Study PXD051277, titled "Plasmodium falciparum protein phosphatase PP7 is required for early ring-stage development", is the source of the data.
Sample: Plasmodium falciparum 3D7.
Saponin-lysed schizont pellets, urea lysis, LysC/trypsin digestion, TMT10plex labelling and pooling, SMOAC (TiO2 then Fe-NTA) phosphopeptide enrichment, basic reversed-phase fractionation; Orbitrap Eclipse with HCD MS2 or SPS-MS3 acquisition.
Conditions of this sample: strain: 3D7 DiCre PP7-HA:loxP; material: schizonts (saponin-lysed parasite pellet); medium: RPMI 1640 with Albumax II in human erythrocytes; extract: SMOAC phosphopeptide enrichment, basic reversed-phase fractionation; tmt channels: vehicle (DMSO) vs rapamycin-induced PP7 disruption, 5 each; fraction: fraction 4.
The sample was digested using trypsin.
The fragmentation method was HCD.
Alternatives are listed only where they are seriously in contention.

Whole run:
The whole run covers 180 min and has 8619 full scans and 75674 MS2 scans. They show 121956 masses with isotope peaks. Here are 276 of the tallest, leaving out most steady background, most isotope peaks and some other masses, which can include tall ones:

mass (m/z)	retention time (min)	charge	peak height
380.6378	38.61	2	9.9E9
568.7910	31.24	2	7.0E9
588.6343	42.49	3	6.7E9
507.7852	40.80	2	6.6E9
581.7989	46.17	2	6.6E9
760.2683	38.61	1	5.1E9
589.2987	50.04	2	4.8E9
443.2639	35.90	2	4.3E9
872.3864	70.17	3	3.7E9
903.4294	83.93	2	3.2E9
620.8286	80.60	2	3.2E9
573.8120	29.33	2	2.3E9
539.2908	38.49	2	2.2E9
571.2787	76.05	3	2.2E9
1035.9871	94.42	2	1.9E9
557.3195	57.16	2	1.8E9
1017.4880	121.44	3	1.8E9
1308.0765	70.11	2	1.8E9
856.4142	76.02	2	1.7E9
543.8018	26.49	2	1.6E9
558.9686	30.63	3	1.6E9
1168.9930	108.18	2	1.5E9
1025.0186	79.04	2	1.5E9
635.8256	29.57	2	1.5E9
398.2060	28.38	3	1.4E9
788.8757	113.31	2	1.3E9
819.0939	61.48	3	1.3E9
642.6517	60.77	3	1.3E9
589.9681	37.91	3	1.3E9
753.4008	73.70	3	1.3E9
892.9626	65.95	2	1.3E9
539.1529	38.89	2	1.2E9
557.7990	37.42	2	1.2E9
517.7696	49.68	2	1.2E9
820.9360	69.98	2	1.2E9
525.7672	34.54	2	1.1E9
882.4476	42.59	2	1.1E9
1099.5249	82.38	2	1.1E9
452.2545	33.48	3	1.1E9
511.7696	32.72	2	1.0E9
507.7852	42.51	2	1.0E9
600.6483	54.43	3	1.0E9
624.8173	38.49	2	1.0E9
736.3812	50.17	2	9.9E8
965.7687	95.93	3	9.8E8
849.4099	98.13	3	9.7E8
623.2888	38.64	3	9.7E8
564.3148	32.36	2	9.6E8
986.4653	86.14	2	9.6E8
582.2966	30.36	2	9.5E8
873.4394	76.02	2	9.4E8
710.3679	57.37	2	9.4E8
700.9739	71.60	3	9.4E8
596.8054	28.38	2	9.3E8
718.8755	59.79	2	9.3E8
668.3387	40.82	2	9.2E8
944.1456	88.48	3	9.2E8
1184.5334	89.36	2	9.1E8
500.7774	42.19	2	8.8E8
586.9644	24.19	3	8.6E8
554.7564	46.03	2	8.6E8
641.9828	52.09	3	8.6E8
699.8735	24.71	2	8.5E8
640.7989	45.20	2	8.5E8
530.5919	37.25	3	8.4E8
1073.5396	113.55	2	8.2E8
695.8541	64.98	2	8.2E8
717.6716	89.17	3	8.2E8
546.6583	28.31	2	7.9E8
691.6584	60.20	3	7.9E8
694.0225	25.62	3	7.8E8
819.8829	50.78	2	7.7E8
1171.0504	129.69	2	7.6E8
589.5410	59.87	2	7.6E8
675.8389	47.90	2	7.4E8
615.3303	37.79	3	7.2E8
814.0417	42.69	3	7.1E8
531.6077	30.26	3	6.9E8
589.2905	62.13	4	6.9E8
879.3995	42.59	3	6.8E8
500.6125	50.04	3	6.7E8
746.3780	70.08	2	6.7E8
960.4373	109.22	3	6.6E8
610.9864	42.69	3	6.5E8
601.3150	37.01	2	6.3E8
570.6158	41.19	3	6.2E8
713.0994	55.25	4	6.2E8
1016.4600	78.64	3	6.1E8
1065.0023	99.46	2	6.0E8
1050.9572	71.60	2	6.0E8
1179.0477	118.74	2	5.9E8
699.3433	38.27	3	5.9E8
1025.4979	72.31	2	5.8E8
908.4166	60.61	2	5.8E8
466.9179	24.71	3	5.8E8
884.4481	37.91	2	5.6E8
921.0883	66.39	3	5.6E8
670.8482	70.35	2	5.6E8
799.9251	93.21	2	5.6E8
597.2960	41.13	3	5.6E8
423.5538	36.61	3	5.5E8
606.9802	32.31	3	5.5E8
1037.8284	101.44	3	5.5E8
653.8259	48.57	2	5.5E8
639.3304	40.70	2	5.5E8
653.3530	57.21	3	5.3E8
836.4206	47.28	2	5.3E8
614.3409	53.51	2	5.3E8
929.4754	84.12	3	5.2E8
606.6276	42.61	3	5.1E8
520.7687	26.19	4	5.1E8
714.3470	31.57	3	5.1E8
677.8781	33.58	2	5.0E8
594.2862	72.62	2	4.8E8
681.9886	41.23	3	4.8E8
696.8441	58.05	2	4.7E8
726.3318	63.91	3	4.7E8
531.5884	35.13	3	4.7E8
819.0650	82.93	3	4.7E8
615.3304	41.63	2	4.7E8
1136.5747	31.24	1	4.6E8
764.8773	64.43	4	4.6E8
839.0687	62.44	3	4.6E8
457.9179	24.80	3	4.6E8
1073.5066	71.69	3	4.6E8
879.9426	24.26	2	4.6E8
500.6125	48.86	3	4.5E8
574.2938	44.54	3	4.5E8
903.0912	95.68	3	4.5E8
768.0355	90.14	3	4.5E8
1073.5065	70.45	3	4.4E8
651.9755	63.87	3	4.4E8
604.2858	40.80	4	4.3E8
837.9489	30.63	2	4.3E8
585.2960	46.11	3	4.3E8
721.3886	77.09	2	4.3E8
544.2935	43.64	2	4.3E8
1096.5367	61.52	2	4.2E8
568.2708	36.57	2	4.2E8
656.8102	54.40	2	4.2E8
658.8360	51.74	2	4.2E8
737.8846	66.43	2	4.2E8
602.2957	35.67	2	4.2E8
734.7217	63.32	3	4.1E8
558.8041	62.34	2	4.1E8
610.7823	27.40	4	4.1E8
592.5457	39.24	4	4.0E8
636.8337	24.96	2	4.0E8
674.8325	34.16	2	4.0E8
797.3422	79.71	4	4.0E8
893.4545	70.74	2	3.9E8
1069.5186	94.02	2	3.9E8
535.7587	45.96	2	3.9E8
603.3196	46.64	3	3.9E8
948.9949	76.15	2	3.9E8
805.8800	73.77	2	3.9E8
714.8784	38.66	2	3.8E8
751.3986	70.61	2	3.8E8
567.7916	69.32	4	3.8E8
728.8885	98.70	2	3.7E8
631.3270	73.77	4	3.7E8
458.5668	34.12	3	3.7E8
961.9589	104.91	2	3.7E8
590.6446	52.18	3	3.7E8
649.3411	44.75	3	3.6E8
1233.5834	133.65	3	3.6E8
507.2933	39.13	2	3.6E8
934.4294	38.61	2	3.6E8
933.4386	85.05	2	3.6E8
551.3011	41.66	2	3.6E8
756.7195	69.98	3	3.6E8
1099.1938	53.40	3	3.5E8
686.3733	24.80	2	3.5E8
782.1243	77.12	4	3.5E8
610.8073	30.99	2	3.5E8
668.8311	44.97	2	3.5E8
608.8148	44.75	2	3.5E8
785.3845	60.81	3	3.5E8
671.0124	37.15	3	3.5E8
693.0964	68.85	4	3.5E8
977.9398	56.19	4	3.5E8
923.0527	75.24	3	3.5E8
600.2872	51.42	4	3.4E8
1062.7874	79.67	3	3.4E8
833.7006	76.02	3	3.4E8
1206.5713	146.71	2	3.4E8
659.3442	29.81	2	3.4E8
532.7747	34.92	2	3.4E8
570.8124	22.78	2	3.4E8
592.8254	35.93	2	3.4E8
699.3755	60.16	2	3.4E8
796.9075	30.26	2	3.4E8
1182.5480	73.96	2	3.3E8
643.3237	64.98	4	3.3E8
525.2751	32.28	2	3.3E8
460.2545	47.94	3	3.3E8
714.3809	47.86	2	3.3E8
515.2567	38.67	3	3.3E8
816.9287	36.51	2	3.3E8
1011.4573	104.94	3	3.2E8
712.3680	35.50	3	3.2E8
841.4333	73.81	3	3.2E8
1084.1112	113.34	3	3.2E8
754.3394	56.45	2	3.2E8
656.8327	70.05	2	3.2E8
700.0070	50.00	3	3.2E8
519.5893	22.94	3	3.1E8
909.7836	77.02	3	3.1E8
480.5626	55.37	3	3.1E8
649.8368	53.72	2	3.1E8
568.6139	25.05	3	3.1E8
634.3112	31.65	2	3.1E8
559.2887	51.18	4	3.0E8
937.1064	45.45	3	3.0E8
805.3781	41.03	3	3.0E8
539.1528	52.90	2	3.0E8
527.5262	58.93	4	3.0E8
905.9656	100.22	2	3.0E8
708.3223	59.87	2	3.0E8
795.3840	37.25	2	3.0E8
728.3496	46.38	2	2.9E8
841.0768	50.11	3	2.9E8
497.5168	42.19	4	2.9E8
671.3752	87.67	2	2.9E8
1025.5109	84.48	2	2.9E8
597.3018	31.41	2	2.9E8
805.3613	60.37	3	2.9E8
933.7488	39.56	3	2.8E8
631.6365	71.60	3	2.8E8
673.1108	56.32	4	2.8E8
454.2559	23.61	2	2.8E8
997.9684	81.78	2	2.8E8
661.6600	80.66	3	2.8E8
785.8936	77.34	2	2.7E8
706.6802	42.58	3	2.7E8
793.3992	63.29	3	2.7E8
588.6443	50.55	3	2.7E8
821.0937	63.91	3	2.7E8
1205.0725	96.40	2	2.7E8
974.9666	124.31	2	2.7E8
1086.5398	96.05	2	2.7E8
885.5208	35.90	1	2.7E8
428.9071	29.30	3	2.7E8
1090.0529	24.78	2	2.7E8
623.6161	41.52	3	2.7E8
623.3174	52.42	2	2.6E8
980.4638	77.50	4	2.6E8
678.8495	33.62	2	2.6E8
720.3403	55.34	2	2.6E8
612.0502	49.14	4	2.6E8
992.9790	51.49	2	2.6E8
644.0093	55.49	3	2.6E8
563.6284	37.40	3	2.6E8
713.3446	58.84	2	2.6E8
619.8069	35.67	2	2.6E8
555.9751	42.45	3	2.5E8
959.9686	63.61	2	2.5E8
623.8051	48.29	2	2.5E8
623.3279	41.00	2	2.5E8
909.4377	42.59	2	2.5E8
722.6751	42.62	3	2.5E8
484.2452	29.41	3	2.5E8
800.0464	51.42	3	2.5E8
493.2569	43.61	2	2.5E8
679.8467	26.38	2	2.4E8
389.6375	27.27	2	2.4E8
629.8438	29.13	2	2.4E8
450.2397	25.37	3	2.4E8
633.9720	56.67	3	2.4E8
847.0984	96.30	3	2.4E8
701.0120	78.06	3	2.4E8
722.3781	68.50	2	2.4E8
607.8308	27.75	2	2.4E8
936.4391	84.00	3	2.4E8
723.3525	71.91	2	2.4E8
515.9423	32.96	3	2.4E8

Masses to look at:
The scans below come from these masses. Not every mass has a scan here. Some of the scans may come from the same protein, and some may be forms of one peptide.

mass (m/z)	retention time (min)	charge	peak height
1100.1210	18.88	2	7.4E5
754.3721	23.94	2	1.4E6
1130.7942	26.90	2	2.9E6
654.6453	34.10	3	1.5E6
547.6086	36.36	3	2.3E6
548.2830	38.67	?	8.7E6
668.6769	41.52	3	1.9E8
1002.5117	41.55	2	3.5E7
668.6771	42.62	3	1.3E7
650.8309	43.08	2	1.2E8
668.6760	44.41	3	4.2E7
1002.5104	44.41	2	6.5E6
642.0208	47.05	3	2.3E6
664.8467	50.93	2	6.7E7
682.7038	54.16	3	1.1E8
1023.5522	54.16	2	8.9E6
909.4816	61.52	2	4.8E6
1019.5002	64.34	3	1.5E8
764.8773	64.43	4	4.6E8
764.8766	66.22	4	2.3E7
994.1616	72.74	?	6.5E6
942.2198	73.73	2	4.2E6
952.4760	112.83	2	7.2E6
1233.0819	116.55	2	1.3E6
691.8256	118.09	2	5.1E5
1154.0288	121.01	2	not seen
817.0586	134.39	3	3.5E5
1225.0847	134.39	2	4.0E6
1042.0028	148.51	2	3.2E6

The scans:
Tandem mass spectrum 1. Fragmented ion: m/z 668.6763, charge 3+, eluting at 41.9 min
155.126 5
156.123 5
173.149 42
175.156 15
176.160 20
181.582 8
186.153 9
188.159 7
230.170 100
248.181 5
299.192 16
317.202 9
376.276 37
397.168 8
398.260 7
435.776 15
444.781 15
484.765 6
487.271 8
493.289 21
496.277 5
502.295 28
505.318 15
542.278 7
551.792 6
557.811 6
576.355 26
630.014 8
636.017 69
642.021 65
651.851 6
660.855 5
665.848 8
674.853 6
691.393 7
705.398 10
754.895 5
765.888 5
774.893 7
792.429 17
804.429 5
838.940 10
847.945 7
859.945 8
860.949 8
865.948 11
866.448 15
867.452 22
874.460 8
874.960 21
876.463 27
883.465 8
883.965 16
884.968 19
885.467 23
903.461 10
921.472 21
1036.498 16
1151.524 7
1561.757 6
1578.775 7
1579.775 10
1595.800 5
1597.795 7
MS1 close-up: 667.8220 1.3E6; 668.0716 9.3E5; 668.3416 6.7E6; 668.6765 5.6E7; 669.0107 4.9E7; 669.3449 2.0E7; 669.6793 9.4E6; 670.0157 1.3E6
Sequence: (tmt)-S(ph)VK(tmt)DDESEAEK(tmt) [firm]
Interpreted peaks: 230.170 = whole tag | 376.276 = y1 | 397.168 = b1 | 398.260 = b2-98 | 435.776 = b4-98^2 | 484.765 = b4^2 | 493.289 = b5-98^2 | 505.318 = y2 | 542.278 = b5^2 | 557.811 = b6-98^2 | 576.355 = y3 | 636.017 = precursor-98^3 | 665.848 = b8-98^2 | 705.398 = y4 | 754.895 = y9^2 | 765.888 = b10-98^2 | 792.429 = y5 | 804.429 = y10^2 | 903.461 = y6-18 | 921.472 = y6 | 1036.498 = y7 | 1151.524 = y8

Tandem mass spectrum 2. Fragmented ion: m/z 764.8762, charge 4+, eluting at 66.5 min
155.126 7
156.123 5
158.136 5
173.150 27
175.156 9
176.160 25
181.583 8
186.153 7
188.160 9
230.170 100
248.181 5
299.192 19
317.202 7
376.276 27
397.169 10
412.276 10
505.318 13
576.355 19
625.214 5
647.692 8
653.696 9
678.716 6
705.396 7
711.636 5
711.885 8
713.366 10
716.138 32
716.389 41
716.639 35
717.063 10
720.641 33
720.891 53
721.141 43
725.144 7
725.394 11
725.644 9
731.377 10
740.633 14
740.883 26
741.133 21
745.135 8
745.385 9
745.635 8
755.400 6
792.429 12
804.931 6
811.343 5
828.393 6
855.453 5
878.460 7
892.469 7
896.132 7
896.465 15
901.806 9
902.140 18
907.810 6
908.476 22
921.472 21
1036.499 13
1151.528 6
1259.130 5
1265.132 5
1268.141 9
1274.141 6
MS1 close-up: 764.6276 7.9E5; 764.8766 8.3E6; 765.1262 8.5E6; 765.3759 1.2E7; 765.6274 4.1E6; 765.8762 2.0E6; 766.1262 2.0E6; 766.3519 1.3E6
Against scan 1, the neutral mass is about 1052.47 Da heavier. The peaks in common include that scan's y1, y2, y3, y4, y5, y6, y7 and y8.
Sequence: (tmt)-S(ph)LGEDNK(tmt)S(ph)VK(tmt)DDESEAEK(tmt) [firm]
Interpreted peaks: 230.170 = whole tag | 376.276 = y1 | 397.169 = b1 | 412.276 = b2-98 | 505.318 = y2 | 576.355 = y3 | 705.396 = y4 | 713.366 = b5-98 | 792.429 = y5 | 811.343 = b5 | 921.472 = y6 | 1036.499 = y7 | 1151.528 = y8

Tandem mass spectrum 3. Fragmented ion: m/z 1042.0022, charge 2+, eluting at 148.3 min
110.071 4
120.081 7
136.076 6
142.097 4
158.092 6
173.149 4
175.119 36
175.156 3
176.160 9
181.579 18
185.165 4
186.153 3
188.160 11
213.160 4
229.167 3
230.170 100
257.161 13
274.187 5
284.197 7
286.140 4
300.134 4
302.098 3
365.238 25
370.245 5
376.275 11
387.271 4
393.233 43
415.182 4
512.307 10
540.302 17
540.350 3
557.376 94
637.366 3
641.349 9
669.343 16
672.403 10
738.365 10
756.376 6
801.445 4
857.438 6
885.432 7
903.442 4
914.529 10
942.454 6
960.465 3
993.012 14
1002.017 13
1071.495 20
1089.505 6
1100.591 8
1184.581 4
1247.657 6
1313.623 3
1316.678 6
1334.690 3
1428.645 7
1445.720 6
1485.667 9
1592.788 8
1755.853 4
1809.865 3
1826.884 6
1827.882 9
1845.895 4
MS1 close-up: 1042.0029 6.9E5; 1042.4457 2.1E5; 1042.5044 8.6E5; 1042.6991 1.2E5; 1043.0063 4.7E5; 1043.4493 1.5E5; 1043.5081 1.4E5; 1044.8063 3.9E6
Sequence: (tmt)-YFES(ph)FGEIEDGIIVR [firm]
Interpreted peaks: 120.081 = F immonium | 136.076 = Y immonium | 158.092 = y1-17 | 175.119 = y1 | 185.165 = internal IV-28 | 213.160 = internal IV | 230.170 = whole tag | 257.161 = y2-17 | 274.187 = y2 | 284.197 = internal GII | 286.140 = internal DGI | 302.098 = internal EDG | 365.238 = a1 | 370.245 = y3-17 | 387.271 = y3 | 393.233 = b1 | 415.182 = internal IEDG | 512.307 = a2 | 540.302 = b2 | 540.350 = y5-17 | 557.376 = y5 | 641.349 = a3 | 669.343 = b3 | 672.403 = y6 | 738.365 = b4-98 | 801.445 = y7 | 885.432 = b5-98 | 914.529 = y8 | 942.454 = b6-98 | 993.012 = precursor-98^2 | 1071.495 = b7-98 | 1100.591 = y10 | 1184.581 = b8-98 | 1247.657 = y11 | 1313.623 = b9-98 | 1316.678 = y12-98 | 1428.645 = b10-98 | 1445.720 = y13-98 | 1485.667 = b11-98 | 1592.788 = y14-98

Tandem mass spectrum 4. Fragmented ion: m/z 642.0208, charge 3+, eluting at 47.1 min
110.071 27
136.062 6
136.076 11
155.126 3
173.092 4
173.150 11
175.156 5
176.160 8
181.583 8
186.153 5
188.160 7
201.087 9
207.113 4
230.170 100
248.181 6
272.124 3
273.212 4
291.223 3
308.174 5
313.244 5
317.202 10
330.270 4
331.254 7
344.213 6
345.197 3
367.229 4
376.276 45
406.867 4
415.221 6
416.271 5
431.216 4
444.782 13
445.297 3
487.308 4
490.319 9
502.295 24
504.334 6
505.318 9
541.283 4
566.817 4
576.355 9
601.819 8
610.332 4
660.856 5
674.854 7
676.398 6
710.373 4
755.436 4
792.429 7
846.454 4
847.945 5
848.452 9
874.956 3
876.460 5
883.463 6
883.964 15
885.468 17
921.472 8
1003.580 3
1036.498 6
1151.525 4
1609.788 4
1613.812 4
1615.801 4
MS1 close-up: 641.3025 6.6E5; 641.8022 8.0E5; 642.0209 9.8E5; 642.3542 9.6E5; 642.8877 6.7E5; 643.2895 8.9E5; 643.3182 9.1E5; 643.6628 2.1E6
Against scan 1, the neutral mass is about 79.97 Da lighter. Shared peaks include scan 1's y1, y2, y3, y5, y6, y7 and y8. Moved by the same mass, divided by the ion's charge: scan 1's b1 to 317.202, b4^2 to 444.782, b5^2 to 502.295.
Sequence: (tmt)-SVK(tmt)DDESEAEK(tmt) [firm]
Interpreted peaks: 230.170 = whole tag | 317.202 = b1 | 376.276 = y1 | 416.271 = b2 | 444.782 = b4^2 | 487.308 = y2-18 | 502.295 = b5^2 | 505.318 = y2 | 566.817 = b6^2 | 576.355 = y3 | 601.819 = b7-17^2 | 610.332 = b7^2 | 674.854 = b8^2 | 710.373 = b9^2 | 792.429 = y5 | 921.472 = y6 | 1003.580 = b5 | 1036.498 = y7 | 1151.525 = y8

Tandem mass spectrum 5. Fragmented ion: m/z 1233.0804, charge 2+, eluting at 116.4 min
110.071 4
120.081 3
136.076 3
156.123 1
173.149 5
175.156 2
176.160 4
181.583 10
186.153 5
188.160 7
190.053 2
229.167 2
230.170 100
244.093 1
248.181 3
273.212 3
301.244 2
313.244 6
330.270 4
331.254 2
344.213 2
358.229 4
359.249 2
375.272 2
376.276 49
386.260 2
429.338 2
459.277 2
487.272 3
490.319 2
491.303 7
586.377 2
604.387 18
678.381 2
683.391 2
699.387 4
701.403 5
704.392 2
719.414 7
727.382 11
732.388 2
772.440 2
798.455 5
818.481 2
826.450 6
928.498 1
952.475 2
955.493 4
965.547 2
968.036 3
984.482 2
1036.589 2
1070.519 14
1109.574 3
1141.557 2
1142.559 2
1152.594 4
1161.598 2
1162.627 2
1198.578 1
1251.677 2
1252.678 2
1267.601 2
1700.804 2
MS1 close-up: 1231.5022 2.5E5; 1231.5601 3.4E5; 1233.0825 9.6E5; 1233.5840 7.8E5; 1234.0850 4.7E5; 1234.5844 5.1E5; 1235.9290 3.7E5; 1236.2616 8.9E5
Sequence: (ac)-M(ox)EDK(tmt)VEDAGS(ph)AFVDLDK(tmt) [firm]
Interpreted peaks: 120.081 = F immonium | 190.053 = b1 | 230.170 = whole tag | 244.093 = internal DAG | 359.249 = y1-17 | 376.276 = y1 | 491.303 = y2 | 586.377 = y3-18 | 604.387 = y3 | 701.403 = y4-18 | 719.414 = y4 | 727.382 = b4-64 | 818.481 = y5 | 826.450 = b5-64 | 955.493 = b6-64 | 965.547 = y6 | 1036.589 = y7 | 1070.519 = b7-64 | 1141.557 = b8-64 | 1142.559 = b8-64 iso1 | 1162.627 = y9-98 | 1198.578 = b9-64

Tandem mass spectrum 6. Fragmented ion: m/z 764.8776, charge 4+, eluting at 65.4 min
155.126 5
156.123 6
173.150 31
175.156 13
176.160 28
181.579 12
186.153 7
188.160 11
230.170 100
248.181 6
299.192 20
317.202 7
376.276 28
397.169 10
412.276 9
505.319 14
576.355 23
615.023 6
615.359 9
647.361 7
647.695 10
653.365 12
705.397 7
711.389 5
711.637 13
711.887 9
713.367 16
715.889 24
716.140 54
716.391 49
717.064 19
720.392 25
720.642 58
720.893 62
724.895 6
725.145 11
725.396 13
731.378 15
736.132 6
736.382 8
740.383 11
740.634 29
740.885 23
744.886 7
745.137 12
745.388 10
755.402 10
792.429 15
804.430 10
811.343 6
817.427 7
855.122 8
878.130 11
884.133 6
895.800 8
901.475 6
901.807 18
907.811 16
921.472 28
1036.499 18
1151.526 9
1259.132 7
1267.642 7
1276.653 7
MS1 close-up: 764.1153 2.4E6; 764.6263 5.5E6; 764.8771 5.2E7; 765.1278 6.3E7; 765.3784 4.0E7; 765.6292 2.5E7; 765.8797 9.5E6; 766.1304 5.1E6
Same precursor as scan 2. The peaks in common include scan 2's y1, y2, y3, y4, y5, y6, y7 and y8.
Sequence: (tmt)-S(ph)LGEDNK(tmt)S(ph)VK(tmt)DDESEAEK(tmt) [firm]
Interpreted peaks: 230.170 = whole tag | 376.276 = y1 | 397.169 = b1 | 412.276 = b2-98 | 505.319 = y2 | 576.355 = y3 | 705.397 = y4 | 713.367 = b5-98 | 740.383 = precursor-98^4 | 740.634 = precursor-98^4 iso1 | 740.885 = precursor-98^4 iso2 | 792.429 = y5 | 804.430 = y10^2 | 811.343 = b5 | 921.472 = y6 | 1036.499 = y7 | 1151.526 = y8

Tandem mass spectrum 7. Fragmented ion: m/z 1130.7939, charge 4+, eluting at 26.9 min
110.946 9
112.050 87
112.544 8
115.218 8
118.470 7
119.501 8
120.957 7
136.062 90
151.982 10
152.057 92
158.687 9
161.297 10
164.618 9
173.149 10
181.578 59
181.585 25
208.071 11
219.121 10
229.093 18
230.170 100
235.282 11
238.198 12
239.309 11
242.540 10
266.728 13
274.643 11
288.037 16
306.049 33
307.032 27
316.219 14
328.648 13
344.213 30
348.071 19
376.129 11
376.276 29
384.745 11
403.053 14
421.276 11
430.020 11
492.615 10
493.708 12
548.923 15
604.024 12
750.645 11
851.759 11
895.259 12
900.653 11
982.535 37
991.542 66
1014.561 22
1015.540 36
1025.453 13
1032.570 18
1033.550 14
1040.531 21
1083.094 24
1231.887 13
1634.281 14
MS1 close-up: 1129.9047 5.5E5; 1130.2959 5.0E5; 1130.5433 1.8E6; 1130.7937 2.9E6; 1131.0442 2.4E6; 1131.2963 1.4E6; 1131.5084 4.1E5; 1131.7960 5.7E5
Sequence: not identified

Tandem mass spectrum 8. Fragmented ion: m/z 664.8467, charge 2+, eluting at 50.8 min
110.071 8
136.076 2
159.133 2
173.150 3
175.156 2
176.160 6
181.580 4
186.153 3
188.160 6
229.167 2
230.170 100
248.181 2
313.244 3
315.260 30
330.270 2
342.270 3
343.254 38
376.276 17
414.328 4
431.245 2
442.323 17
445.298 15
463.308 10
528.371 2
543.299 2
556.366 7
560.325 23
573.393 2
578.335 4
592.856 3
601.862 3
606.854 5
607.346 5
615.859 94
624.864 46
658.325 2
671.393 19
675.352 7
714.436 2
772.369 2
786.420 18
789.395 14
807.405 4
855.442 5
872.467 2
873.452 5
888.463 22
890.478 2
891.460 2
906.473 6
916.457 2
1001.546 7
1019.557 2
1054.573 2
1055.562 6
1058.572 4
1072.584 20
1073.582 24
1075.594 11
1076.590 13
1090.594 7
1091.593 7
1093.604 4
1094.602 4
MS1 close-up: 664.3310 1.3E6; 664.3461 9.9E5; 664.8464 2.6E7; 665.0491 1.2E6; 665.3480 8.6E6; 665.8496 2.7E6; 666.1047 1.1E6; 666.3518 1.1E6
Sequence: (tmt)-IVNDDS(ph)K(tmt) [firm]
Interpreted peaks: 230.170 = whole tag | 315.260 = a1 | 343.254 = b1 | 376.276 = y1 | 414.328 = a2 | 442.323 = b2 | 445.298 = y2-98 | 528.371 = a3 | 556.366 = b3 | 560.325 = y3-98 | 615.859 = precursor-98^2 | 671.393 = b4 | 675.352 = y4-98 | 786.420 = b5 | 789.395 = y5-98 | 855.442 = b6-98 | 888.463 = y6-98

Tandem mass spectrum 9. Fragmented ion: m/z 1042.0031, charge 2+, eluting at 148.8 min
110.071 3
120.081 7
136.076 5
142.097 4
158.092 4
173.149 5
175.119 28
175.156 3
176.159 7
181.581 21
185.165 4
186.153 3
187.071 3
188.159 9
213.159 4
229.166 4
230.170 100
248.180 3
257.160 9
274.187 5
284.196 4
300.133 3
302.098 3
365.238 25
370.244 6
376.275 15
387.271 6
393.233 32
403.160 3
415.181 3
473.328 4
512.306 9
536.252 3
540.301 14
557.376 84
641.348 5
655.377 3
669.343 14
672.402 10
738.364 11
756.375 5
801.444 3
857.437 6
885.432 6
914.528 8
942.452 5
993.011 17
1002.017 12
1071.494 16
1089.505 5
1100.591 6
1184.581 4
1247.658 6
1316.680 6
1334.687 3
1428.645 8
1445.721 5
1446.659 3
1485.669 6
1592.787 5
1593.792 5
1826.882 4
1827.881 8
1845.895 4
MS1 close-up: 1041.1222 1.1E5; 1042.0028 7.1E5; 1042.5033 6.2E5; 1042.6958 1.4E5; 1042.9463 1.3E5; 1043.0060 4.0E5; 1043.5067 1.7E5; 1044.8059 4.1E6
The same precursor as scan 3. Shared peaks include scan 3's y2, y3, y5, y6, y7, y8, y10 and y11.
Sequence: (tmt)-YFES(ph)FGEIEDGIIVR [firm]
Interpreted peaks: 120.081 = F immonium | 136.076 = Y immonium | 158.092 = y1-17 | 175.119 = y1 | 185.165 = internal IV-28 | 187.071 = internal GE | 213.159 = internal IV | 230.170 = whole tag | 257.160 = y2-17 | 274.187 = y2 | 284.196 = internal GII | 302.098 = internal EDG | 365.238 = a1 | 370.244 = y3-17 | 387.271 = y3 | 393.233 = b1 | 415.181 = internal IEDG | 512.306 = a2 | 540.301 = b2 | 557.376 = y5 | 641.348 = a3 | 655.377 = y6-17 | 669.343 = b3 | 672.402 = y6 | 738.364 = b4-98 | 801.444 = y7 | 885.432 = b5-98 | 914.528 = y8 | 942.452 = b6-98 | 993.011 = precursor-98^2 | 1071.494 = b7-98 | 1100.591 = y10 | 1184.581 = b8-98 | 1247.658 = y11 | 1316.680 = y12-98 | 1428.645 = b10-98 | 1445.721 = y13-98 | 1485.669 = b11-98 | 1592.787 = y14-98 | 1593.792 = y14-98 iso1

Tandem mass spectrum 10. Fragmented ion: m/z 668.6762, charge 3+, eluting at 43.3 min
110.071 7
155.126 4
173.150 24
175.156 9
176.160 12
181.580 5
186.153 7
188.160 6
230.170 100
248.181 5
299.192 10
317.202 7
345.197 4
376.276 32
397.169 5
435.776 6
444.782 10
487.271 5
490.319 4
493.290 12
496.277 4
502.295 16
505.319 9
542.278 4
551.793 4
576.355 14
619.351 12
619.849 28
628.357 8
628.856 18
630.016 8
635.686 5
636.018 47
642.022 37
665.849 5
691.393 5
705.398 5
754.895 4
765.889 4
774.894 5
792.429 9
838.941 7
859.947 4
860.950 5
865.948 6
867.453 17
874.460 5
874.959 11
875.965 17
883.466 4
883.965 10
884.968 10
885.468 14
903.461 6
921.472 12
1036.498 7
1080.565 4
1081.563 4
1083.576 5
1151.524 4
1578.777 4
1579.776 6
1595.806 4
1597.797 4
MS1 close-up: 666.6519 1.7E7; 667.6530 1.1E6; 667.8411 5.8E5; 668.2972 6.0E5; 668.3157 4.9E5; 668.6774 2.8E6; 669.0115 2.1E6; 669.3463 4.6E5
The same precursor as scan 1. The peaks in common include scan 1's y2, y3, y4, y5, y6, y7, y8 and y9^2.
Sequence: (tmt)-S(ph)VK(tmt)DDESEAEK(tmt) [firm]
Interpreted peaks: 230.170 = whole tag | 376.276 = y1 | 397.169 = b1 | 435.776 = b4-98^2 | 493.290 = b5-98^2 | 505.319 = y2 | 542.278 = b5^2 | 576.355 = y3 | 636.018 = precursor-98^3 | 665.849 = b8-98^2 | 705.398 = y4 | 754.895 = y9^2 | 765.889 = b10-98^2 | 792.429 = y5 | 903.461 = y6-18 | 921.472 = y6 | 1036.498 = y7 | 1151.524 = y8

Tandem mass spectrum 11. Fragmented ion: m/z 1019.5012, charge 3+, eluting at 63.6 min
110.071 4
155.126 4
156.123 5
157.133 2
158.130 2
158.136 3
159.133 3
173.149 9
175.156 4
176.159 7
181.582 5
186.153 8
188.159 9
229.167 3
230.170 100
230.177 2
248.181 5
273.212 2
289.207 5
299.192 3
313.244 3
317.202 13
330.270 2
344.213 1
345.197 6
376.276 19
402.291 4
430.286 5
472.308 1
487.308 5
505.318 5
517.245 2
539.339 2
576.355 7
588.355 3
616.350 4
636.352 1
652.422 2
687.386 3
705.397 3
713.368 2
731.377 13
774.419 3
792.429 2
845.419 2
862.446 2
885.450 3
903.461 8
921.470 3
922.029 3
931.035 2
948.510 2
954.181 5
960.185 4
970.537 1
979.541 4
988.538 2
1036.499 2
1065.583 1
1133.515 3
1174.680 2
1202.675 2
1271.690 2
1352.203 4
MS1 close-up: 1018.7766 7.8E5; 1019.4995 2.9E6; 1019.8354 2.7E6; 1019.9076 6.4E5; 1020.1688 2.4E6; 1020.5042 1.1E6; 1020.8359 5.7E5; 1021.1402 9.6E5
Same neutral mass as scan 6, at another charge, but 2 min earlier. A modification may sit on another residue here, which would move the fragments between the two sites. Shared peaks include scan 6's y1, y2, y3 and y4.
Sequence: (tmt)-SLGEDNK(tmt)S(ph)VK(tmt)DDES(ph)EAEK(tmt) [firm]
Interpreted peaks: 230.170 = whole tag | 289.207 = a1 | 317.202 = b1 | 376.276 = y1 | 402.291 = a2 | 430.286 = b2 | 487.308 = b3 | 505.318 = y2 | 576.355 = y3 | 588.355 = a4 | 616.350 = b4 | 636.352 = b8-98^2 | 687.386 = y4-18 | 705.397 = y4 | 713.368 = b5-18 | 731.377 = b5 | 774.419 = y5-98 | 845.419 = b6 | 903.461 = y6-98 | 922.029 = b11-98^2 | 979.541 = b12-98^2 | 1133.515 = y8-98 | 1174.680 = a7 | 1202.675 = b7 | 1271.690 = b8-98

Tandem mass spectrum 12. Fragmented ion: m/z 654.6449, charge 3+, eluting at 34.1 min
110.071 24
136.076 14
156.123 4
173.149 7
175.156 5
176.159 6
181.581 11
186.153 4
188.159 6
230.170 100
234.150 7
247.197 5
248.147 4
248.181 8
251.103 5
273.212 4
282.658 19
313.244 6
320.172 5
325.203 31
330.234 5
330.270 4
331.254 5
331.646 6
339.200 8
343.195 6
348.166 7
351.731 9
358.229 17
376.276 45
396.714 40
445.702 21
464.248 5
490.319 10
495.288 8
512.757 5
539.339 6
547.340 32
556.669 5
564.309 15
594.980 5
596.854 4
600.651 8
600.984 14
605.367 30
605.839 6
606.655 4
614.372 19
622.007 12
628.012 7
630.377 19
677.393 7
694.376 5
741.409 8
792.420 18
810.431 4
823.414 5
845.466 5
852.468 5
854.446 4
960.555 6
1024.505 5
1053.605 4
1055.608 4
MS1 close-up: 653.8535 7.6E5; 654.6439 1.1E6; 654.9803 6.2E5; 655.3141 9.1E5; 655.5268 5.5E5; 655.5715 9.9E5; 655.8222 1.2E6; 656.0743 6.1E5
Sequence: (tmt)-QHS(ph)IDYSQM(ox)GNK(tmt) [firm]
Interpreted peaks: 110.071 = H immonium | 136.076 = Y immonium | 230.170 = whole tag | 248.147 = b2^2 | 251.103 = internal YS | 282.658 = b3-98^2 | 330.234 = a1 | 331.646 = b3^2 | 339.200 = b4-98^2 | 358.229 = b1 | 376.276 = y1 | 396.714 = b5-98^2 | 445.702 = b5^2 | 490.319 = y2 | 495.288 = b2 | 547.340 = y3 | 564.309 = b3-98 | 630.377 = y4-64 | 677.393 = b4-98 | 694.376 = y4 | 792.420 = b5-98 | 845.466 = y6-64

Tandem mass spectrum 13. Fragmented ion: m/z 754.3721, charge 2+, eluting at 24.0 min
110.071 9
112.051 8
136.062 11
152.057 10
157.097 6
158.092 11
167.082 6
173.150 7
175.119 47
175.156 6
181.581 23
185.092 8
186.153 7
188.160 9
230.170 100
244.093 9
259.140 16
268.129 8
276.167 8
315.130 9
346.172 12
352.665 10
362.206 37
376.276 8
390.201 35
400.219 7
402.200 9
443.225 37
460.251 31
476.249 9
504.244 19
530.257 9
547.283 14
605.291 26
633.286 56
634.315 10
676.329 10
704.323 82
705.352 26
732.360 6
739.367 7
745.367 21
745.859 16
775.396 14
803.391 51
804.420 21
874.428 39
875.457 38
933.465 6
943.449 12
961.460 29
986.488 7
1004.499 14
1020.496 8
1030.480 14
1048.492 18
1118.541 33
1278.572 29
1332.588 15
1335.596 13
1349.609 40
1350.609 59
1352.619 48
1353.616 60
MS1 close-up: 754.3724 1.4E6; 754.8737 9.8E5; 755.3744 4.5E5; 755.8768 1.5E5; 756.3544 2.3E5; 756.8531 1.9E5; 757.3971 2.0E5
Sequence: (tmt)-C(cam)NEAVASSPSTR [firm]
Interpreted peaks: 157.097 = internal SP-28 | 158.092 = y1-17 | 167.082 = internal SP-18 | 175.119 = y1 | 185.092 = internal SP | 230.170 = whole tag | 244.093 = internal NE | 259.140 = y2-17 | 276.167 = y2 | 315.130 = internal NEA | 346.172 = y3-17 | 362.206 = a1 | 390.201 = b1 | 443.225 = y4-17 | 460.251 = y4 | 476.249 = a2 | 504.244 = b2 | 530.257 = y5-17 | 547.283 = y5 | 605.291 = a3 | 633.286 = b3 | 634.315 = y6 | 676.329 = a4 | 704.323 = b4 | 705.352 = y7 | 745.367 = precursor-18^2 | 745.859 = precursor-17^2 | 775.396 = a5 | 803.391 = b5 | 804.420 = y8 | 874.428 = b6 | 875.457 = y9 | 933.465 = a7 | 943.449 = b7-18 | 961.460 = b7 | 986.488 = y10-18 | 1004.499 = y10 | 1020.496 = a8 | 1030.480 = b8-18 | 1048.492 = b8 | 1118.541 = y11

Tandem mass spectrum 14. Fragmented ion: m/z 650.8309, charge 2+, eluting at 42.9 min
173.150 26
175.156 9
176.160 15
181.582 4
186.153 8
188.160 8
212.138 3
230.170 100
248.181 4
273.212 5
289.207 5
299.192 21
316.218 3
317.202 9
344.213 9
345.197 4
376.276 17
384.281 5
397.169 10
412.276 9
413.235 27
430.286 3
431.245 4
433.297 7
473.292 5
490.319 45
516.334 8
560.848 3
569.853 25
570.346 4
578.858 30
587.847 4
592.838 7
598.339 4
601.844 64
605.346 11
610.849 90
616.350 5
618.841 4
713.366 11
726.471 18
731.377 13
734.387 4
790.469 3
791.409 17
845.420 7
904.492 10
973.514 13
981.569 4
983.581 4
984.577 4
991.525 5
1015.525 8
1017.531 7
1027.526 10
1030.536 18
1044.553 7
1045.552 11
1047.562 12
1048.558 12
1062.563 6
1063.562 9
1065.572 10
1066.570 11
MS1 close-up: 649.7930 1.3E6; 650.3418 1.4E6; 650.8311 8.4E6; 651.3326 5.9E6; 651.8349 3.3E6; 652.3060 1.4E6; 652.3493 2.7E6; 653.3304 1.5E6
Sequence: (tmt)-S(ph)LGEDNK(tmt) [firm]
Interpreted peaks: 230.170 = whole tag | 376.276 = y1 | 397.169 = b1 | 412.276 = b2-98 | 473.292 = y2-17 | 490.319 = y2 | 598.339 = b4-98 | 601.844 = precursor-98^2 | 605.346 = y3 | 713.366 = b5-98 | 734.387 = y4 | 791.409 = y5 | 904.492 = y6

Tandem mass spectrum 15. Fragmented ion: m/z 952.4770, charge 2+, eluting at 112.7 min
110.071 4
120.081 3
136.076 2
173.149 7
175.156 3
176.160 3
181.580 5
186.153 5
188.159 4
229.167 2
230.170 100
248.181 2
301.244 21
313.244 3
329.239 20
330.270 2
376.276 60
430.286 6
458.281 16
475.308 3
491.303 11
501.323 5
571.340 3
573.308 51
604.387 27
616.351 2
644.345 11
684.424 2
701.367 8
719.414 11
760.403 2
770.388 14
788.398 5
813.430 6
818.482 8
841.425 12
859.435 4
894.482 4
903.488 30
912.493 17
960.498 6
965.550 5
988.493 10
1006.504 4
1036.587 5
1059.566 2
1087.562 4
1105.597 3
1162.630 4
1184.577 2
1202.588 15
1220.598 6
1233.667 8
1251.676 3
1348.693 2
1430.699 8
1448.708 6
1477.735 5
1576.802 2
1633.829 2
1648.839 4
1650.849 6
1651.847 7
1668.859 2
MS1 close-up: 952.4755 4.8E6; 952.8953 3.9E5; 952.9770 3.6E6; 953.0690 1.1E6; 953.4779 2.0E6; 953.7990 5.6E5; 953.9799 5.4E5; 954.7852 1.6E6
Relative to scan 5, this peptide measures about 561.21 Da lighter. Shared peaks include that scan's y1, y2, y3, y4, y5, y6 and y7.
Sequence: (tmt)-VEDAGS(ph)AFVDLDK(tmt) [firm]
Interpreted peaks: 120.081 = F immonium | 230.170 = whole tag | 301.244 = a1 | 329.239 = b1 | 376.276 = y1 | 430.286 = a2 | 458.281 = b2 | 491.303 = y2 | 573.308 = b3 | 604.387 = y3 | 616.351 = a4 | 644.345 = b4 | 701.367 = b5 | 719.414 = y4 | 770.388 = b6-98 | 818.482 = y5 | 841.425 = b7-98 | 903.488 = precursor-98^2 | 965.550 = y6 | 988.493 = b8-98 | 1036.587 = y7 | 1087.562 = b9-98 | 1162.630 = y9-98 | 1202.588 = b10-98 | 1233.667 = y10-98 | 1348.693 = y11-98 | 1430.699 = b12-98 | 1477.735 = y12-98

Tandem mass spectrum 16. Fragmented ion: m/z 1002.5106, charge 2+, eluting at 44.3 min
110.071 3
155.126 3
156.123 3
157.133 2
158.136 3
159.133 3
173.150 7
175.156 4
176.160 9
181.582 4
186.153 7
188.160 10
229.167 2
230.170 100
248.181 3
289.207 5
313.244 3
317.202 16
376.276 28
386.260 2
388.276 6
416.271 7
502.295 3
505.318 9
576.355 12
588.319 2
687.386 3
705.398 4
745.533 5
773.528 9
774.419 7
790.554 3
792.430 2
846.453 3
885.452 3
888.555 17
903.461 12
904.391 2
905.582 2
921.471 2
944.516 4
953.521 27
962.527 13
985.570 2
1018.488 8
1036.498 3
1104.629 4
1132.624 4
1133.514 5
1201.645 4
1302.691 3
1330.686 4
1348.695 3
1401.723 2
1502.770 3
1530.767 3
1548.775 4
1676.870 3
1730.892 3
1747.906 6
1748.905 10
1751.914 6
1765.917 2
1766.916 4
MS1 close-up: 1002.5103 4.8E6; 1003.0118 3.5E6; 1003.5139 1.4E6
Same neutral mass as scan 10, in a different charge state. A modification may sit on another residue here, which would move the fragments between the two sites. The peaks in common include that scan's y1, y2, y3 and y4.
Sequence: (tmt)-SVK(tmt)DDES(ph)EAEK(tmt) [firm]
Interpreted peaks: 230.170 = whole tag | 289.207 = a1 | 317.202 = b1 | 376.276 = y1 | 388.276 = a2 | 416.271 = b2 | 502.295 = b5^2 | 505.318 = y2 | 576.355 = y3 | 588.319 = internal K(tmt)DD | 687.386 = y4-18 | 705.398 = y4 | 745.533 = a3 | 773.528 = b3 | 774.419 = y5-98 | 888.555 = b4 | 903.461 = y6-98 | 953.521 = precursor-98^2 | 985.570 = b5-18 | 1018.488 = y7-98 | 1104.629 = a6 | 1132.624 = b6 | 1133.514 = y8-98 | 1201.645 = b7-98 | 1330.686 = b8-98 | 1401.723 = b9-98 | 1530.767 = b10-98

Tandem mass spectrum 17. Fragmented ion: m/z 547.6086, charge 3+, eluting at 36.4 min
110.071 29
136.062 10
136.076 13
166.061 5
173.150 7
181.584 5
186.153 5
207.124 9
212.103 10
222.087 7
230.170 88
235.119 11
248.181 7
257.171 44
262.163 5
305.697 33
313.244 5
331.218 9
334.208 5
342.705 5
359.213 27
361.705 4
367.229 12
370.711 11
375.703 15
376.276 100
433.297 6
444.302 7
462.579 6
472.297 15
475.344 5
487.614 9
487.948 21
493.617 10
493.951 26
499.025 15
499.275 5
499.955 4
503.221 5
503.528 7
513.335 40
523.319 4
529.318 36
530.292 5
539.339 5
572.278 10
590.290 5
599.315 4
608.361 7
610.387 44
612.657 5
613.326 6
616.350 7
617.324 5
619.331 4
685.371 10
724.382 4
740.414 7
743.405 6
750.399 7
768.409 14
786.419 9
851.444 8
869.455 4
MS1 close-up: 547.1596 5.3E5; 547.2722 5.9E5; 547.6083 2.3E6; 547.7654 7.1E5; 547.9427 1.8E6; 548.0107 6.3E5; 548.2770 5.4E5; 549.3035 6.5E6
Sequence: (tmt)-EIGSS(ph)TM(ox)PHK(tmt) [fair] / (tmt)-EIGSST(ph)M(ox)PHK(tmt) [speculative]
The fragments leave the site open.
Interpreted peaks, assuming the first: 110.071 = H immonium | 207.124 = internal PH-28 | 230.170 = whole tag | 235.119 = internal PH | 257.171 = y2^2 | 305.697 = y3^2 | 331.218 = a1 | 359.213 = b1 | 376.276 = y1 | 444.302 = a2 | 472.297 = b2 | 513.335 = y2 | 529.318 = b3 | 610.387 = y3 | 616.350 = b4 | 685.371 = b5-98 | 786.419 = b6-98

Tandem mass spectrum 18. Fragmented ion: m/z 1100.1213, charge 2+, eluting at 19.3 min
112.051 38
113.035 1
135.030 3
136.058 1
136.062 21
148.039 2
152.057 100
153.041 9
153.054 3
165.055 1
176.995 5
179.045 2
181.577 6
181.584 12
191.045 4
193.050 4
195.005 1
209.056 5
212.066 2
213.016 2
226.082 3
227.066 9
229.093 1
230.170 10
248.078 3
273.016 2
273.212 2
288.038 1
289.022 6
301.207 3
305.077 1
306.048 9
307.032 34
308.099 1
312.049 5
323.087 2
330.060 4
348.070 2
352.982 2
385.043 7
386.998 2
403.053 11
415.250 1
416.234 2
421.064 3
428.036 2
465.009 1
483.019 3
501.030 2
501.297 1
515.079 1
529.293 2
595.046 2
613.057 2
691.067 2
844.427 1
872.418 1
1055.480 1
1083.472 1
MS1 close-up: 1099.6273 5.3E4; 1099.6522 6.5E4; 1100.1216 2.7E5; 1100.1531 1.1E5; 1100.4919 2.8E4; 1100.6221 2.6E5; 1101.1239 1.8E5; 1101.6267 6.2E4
Sequence: no reliable match

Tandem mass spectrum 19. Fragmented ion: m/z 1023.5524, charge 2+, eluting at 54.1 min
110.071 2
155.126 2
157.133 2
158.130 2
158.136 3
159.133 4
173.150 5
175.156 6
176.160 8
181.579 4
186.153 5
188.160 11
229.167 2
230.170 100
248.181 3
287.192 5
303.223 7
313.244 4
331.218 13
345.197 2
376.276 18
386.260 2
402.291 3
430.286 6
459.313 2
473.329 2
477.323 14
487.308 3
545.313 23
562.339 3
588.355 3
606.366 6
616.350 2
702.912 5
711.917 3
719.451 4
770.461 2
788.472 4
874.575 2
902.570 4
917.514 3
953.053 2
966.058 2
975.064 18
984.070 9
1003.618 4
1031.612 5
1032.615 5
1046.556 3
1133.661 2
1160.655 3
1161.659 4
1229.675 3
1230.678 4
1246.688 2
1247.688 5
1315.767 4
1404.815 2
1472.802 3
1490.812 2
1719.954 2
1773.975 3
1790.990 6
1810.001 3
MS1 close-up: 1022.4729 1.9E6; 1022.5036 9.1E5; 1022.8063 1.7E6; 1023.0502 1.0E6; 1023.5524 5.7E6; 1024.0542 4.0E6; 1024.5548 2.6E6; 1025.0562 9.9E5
Sequence: (tmt)-TVDK(tmt)EES(ph)IETK(tmt) [firm]
Interpreted peaks: 230.170 = whole tag | 303.223 = a1 | 331.218 = b1 | 376.276 = y1 | 402.291 = a2 | 430.286 = b2 | 459.313 = y2-18 | 477.323 = y2 | 545.313 = b3 | 588.355 = y3-18 | 606.366 = y3 | 616.350 = internal K(tmt)EE | 719.451 = y4 | 788.472 = y5-98 | 874.575 = a4 | 902.570 = b4 | 917.514 = y6-98 | 1003.618 = a5 | 1031.612 = b5 | 1032.615 = b5 iso1 | 1046.556 = y7-98 | 1160.655 = b6 | 1161.659 = b6 iso1 | 1229.675 = b7-98 | 1230.678 = b7-98 iso1

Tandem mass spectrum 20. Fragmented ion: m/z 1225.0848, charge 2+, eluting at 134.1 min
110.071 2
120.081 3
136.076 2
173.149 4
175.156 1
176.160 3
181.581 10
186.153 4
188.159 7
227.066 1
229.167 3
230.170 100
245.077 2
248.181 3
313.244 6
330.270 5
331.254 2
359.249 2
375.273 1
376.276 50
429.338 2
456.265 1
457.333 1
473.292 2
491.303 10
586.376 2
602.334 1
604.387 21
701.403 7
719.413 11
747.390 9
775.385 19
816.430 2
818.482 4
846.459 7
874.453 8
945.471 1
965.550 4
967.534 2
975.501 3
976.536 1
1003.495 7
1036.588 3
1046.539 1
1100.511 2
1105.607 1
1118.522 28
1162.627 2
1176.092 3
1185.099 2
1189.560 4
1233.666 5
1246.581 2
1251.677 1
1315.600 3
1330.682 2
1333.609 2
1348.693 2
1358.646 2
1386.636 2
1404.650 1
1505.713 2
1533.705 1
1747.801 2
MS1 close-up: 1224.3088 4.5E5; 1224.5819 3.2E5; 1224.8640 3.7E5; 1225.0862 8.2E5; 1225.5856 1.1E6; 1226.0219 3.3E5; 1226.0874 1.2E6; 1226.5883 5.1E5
Against scan 5, the neutral mass is about 15.99 Da lighter. The peaks in common include scan 5's y1, y2, y3, y4, y5, y6 and y7.
Sequence: (ac)-MEDK(tmt)VEDAGS(ph)AFVDLDK(tmt) [firm]
Interpreted peaks: 120.081 = F immonium | 227.066 = internal ED-18 | 230.170 = whole tag | 245.077 = internal ED | 359.249 = y1-17 | 376.276 = y1 | 429.338 = internal K(tmt)V-28 | 457.333 = internal K(tmt)V | 473.292 = y2-18 | 491.303 = y2 | 586.376 = y3-18 | 602.334 = internal EDK(tmt) | 604.387 = y3 | 701.403 = y4-18 | 719.413 = y4 | 747.390 = a4 | 775.385 = b4 | 818.482 = y5 | 846.459 = a5 | 874.453 = b5 | 965.550 = y6 | 967.534 = y14-98^2 | 975.501 = a6 | 1003.495 = b6 | 1036.588 = y7 | 1100.511 = b7-18 | 1105.607 = y8-98 | 1118.522 = b7 | 1162.627 = y9-98 | 1176.092 = precursor-98^2 | 1189.560 = b8 | 1233.666 = y10-98 | 1246.581 = b9 | 1315.600 = b10-98 | 1348.693 = y11-98 | 1386.636 = b11-98 | 1533.705 = b12-98 | 1747.801 = b14-98

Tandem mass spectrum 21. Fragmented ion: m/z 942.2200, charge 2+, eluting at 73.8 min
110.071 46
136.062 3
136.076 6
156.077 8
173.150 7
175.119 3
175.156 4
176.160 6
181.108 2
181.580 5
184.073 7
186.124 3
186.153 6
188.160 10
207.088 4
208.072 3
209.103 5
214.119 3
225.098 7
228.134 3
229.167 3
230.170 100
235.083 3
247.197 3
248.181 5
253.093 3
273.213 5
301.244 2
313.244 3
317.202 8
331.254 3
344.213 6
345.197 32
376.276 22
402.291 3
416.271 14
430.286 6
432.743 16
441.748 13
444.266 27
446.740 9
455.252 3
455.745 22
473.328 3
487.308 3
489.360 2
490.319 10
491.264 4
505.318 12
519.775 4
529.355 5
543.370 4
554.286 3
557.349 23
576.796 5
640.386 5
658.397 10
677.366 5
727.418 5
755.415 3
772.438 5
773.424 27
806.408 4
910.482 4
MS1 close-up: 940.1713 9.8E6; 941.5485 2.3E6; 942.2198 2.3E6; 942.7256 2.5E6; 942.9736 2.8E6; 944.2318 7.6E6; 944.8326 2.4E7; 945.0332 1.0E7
Sequence: unassigned

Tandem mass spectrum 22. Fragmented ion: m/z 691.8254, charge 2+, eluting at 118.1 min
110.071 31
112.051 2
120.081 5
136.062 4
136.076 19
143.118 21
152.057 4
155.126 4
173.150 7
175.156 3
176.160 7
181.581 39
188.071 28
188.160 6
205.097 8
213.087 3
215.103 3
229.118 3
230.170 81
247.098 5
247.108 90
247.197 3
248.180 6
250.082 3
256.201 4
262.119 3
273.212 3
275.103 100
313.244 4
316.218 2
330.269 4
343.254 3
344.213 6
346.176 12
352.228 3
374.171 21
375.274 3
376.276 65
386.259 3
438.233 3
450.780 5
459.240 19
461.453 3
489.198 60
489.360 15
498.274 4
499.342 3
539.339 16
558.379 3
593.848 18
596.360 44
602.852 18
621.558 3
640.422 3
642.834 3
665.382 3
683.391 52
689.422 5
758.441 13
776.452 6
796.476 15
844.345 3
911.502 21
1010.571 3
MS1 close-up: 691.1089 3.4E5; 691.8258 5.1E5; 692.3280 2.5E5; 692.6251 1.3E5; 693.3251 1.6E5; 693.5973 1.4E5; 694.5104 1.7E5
Sequence: (ac)-S(ph)YVDLSGYK(tmt) [firm]
Interpreted peaks: 136.076 = Y immonium | 215.103 = internal VD | 229.118 = internal DL | 230.170 = whole tag | 275.103 = b2-98 | 374.171 = b3-98 | 376.276 = y1 | 489.198 = b4-98 | 539.339 = y2 | 596.360 = y3 | 642.834 = precursor-98^2 | 665.382 = y4-18 | 683.391 = y4 | 796.476 = y5 | 911.502 = y6 | 1010.571 = y7

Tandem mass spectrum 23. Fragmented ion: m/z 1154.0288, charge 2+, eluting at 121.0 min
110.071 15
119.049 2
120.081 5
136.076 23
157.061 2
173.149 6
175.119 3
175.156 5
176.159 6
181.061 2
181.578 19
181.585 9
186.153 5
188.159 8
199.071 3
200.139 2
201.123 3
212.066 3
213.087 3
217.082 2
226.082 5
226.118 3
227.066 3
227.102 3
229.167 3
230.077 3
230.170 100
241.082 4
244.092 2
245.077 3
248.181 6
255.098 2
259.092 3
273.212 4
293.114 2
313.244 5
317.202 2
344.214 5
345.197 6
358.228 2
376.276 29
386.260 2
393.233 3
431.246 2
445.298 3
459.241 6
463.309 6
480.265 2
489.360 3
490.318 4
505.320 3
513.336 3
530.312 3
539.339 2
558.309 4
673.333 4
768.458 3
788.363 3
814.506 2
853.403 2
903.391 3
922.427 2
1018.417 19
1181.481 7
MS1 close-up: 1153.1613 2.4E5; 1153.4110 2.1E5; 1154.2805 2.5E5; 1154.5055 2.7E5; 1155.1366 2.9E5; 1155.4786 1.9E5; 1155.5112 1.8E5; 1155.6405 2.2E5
Sequence: unknown

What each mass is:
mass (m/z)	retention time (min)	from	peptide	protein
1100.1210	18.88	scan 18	not assigned	-
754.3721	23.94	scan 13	(tmt)-C(cam)NEAVASSPSTR	RNA-binding protein musashi, putative (Q8I2Y5)
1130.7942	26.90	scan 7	not assigned	-
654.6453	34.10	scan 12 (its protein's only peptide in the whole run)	(tmt)-QHS(ph)IDYSQM(ox)GNK(tmt)	Sir2B (rests on one peptide)
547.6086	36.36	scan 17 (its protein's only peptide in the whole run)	(tmt)-EIGSS(ph)TM(ox)PHK(tmt) (site uncertain)	Adenylosuccinate lyase (Q7KWJ4) (rests on one peptide)
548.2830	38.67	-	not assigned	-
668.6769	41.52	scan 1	(tmt)-S(ph)VK(tmt)DDESEAEK(tmt)	RNA-binding protein musashi, putative (Q8I2Y5)
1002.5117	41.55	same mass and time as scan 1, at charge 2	(tmt)-S(ph)VK(tmt)DDESEAEK(tmt)	RNA-binding protein musashi, putative (Q8I2Y5)
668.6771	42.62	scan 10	(tmt)-S(ph)VK(tmt)DDESEAEK(tmt)	RNA-binding protein musashi, putative (Q8I2Y5)
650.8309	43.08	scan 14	(tmt)-S(ph)LGEDNK(tmt)	RNA-binding protein musashi, putative (Q8I2Y5)
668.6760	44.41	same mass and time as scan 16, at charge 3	(tmt)-SVK(tmt)DDES(ph)EAEK(tmt)	RNA-binding protein musashi, putative (Q8I2Y5)
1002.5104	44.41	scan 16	(tmt)-SVK(tmt)DDES(ph)EAEK(tmt)	RNA-binding protein musashi, putative (Q8I2Y5)
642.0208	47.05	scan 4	(tmt)-SVK(tmt)DDESEAEK(tmt)	RNA-binding protein musashi, putative (Q8I2Y5)
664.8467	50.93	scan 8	(tmt)-IVNDDS(ph)K(tmt)	Eukaryotic translation initiation factor 2 subunit beta (Q8IJT9)
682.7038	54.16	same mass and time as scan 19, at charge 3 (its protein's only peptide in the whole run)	(tmt)-TVDK(tmt)EES(ph)IETK(tmt)	Nuclear nucleic acid-binding protein C1D (Q8IL18) (rests on one peptide)
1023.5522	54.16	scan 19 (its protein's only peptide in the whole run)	(tmt)-TVDK(tmt)EES(ph)IETK(tmt)	Nuclear nucleic acid-binding protein C1D (Q8IL18) (rests on one peptide)
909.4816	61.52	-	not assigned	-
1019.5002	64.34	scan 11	(tmt)-SLGEDNK(tmt)S(ph)VK(tmt)DDES(ph)EAEK(tmt)	RNA-binding protein musashi, putative (Q8I2Y5)
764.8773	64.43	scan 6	(tmt)-S(ph)LGEDNK(tmt)S(ph)VK(tmt)DDESEAEK(tmt)	RNA-binding protein musashi, putative (Q8I2Y5)
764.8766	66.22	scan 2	(tmt)-S(ph)LGEDNK(tmt)S(ph)VK(tmt)DDESEAEK(tmt)	RNA-binding protein musashi, putative (Q8I2Y5)
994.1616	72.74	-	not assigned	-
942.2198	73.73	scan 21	not assigned	-
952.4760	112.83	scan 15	(tmt)-VEDAGS(ph)AFVDLDK(tmt)	Eukaryotic translation initiation factor 2 subunit beta (Q8IJT9)
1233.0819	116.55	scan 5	(ac)-M(ox)EDK(tmt)VEDAGS(ph)AFVDLDK(tmt)	Eukaryotic translation initiation factor 2 subunit beta (Q8IJT9)
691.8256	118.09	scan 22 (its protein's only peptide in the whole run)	(ac)-S(ph)YVDLSGYK(tmt)	Protein FRA10AC1 (A0A143ZVL3) (rests on one peptide)
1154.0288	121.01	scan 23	not assigned	-
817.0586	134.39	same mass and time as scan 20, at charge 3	(ac)-MEDK(tmt)VEDAGS(ph)AFVDLDK(tmt)	Eukaryotic translation initiation factor 2 subunit beta (Q8IJT9)
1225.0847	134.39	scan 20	(ac)-MEDK(tmt)VEDAGS(ph)AFVDLDK(tmt)	Eukaryotic translation initiation factor 2 subunit beta (Q8IJT9)
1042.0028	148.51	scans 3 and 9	(tmt)-YFES(ph)FGEIEDGIIVR	RNA-binding protein musashi, putative (Q8I2Y5)

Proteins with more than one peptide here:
- Scans 1, 2, 3, 4, 6, 9, 10, 11, 13, 14 and 16: 5 peptides of RNA-binding protein musashi, putative (PF3D7_0916700, Q8I2Y5). These scans cover residues 82-99, 130-141 and 160-174 of its 388 residues.
- Scans 5, 8, 15 and 20: 3 peptides of Eukaryotic translation initiation factor 2 subunit beta (PF3D7_1010600, Q8IJT9). These scans cover residues 1-24 of its 222 residues.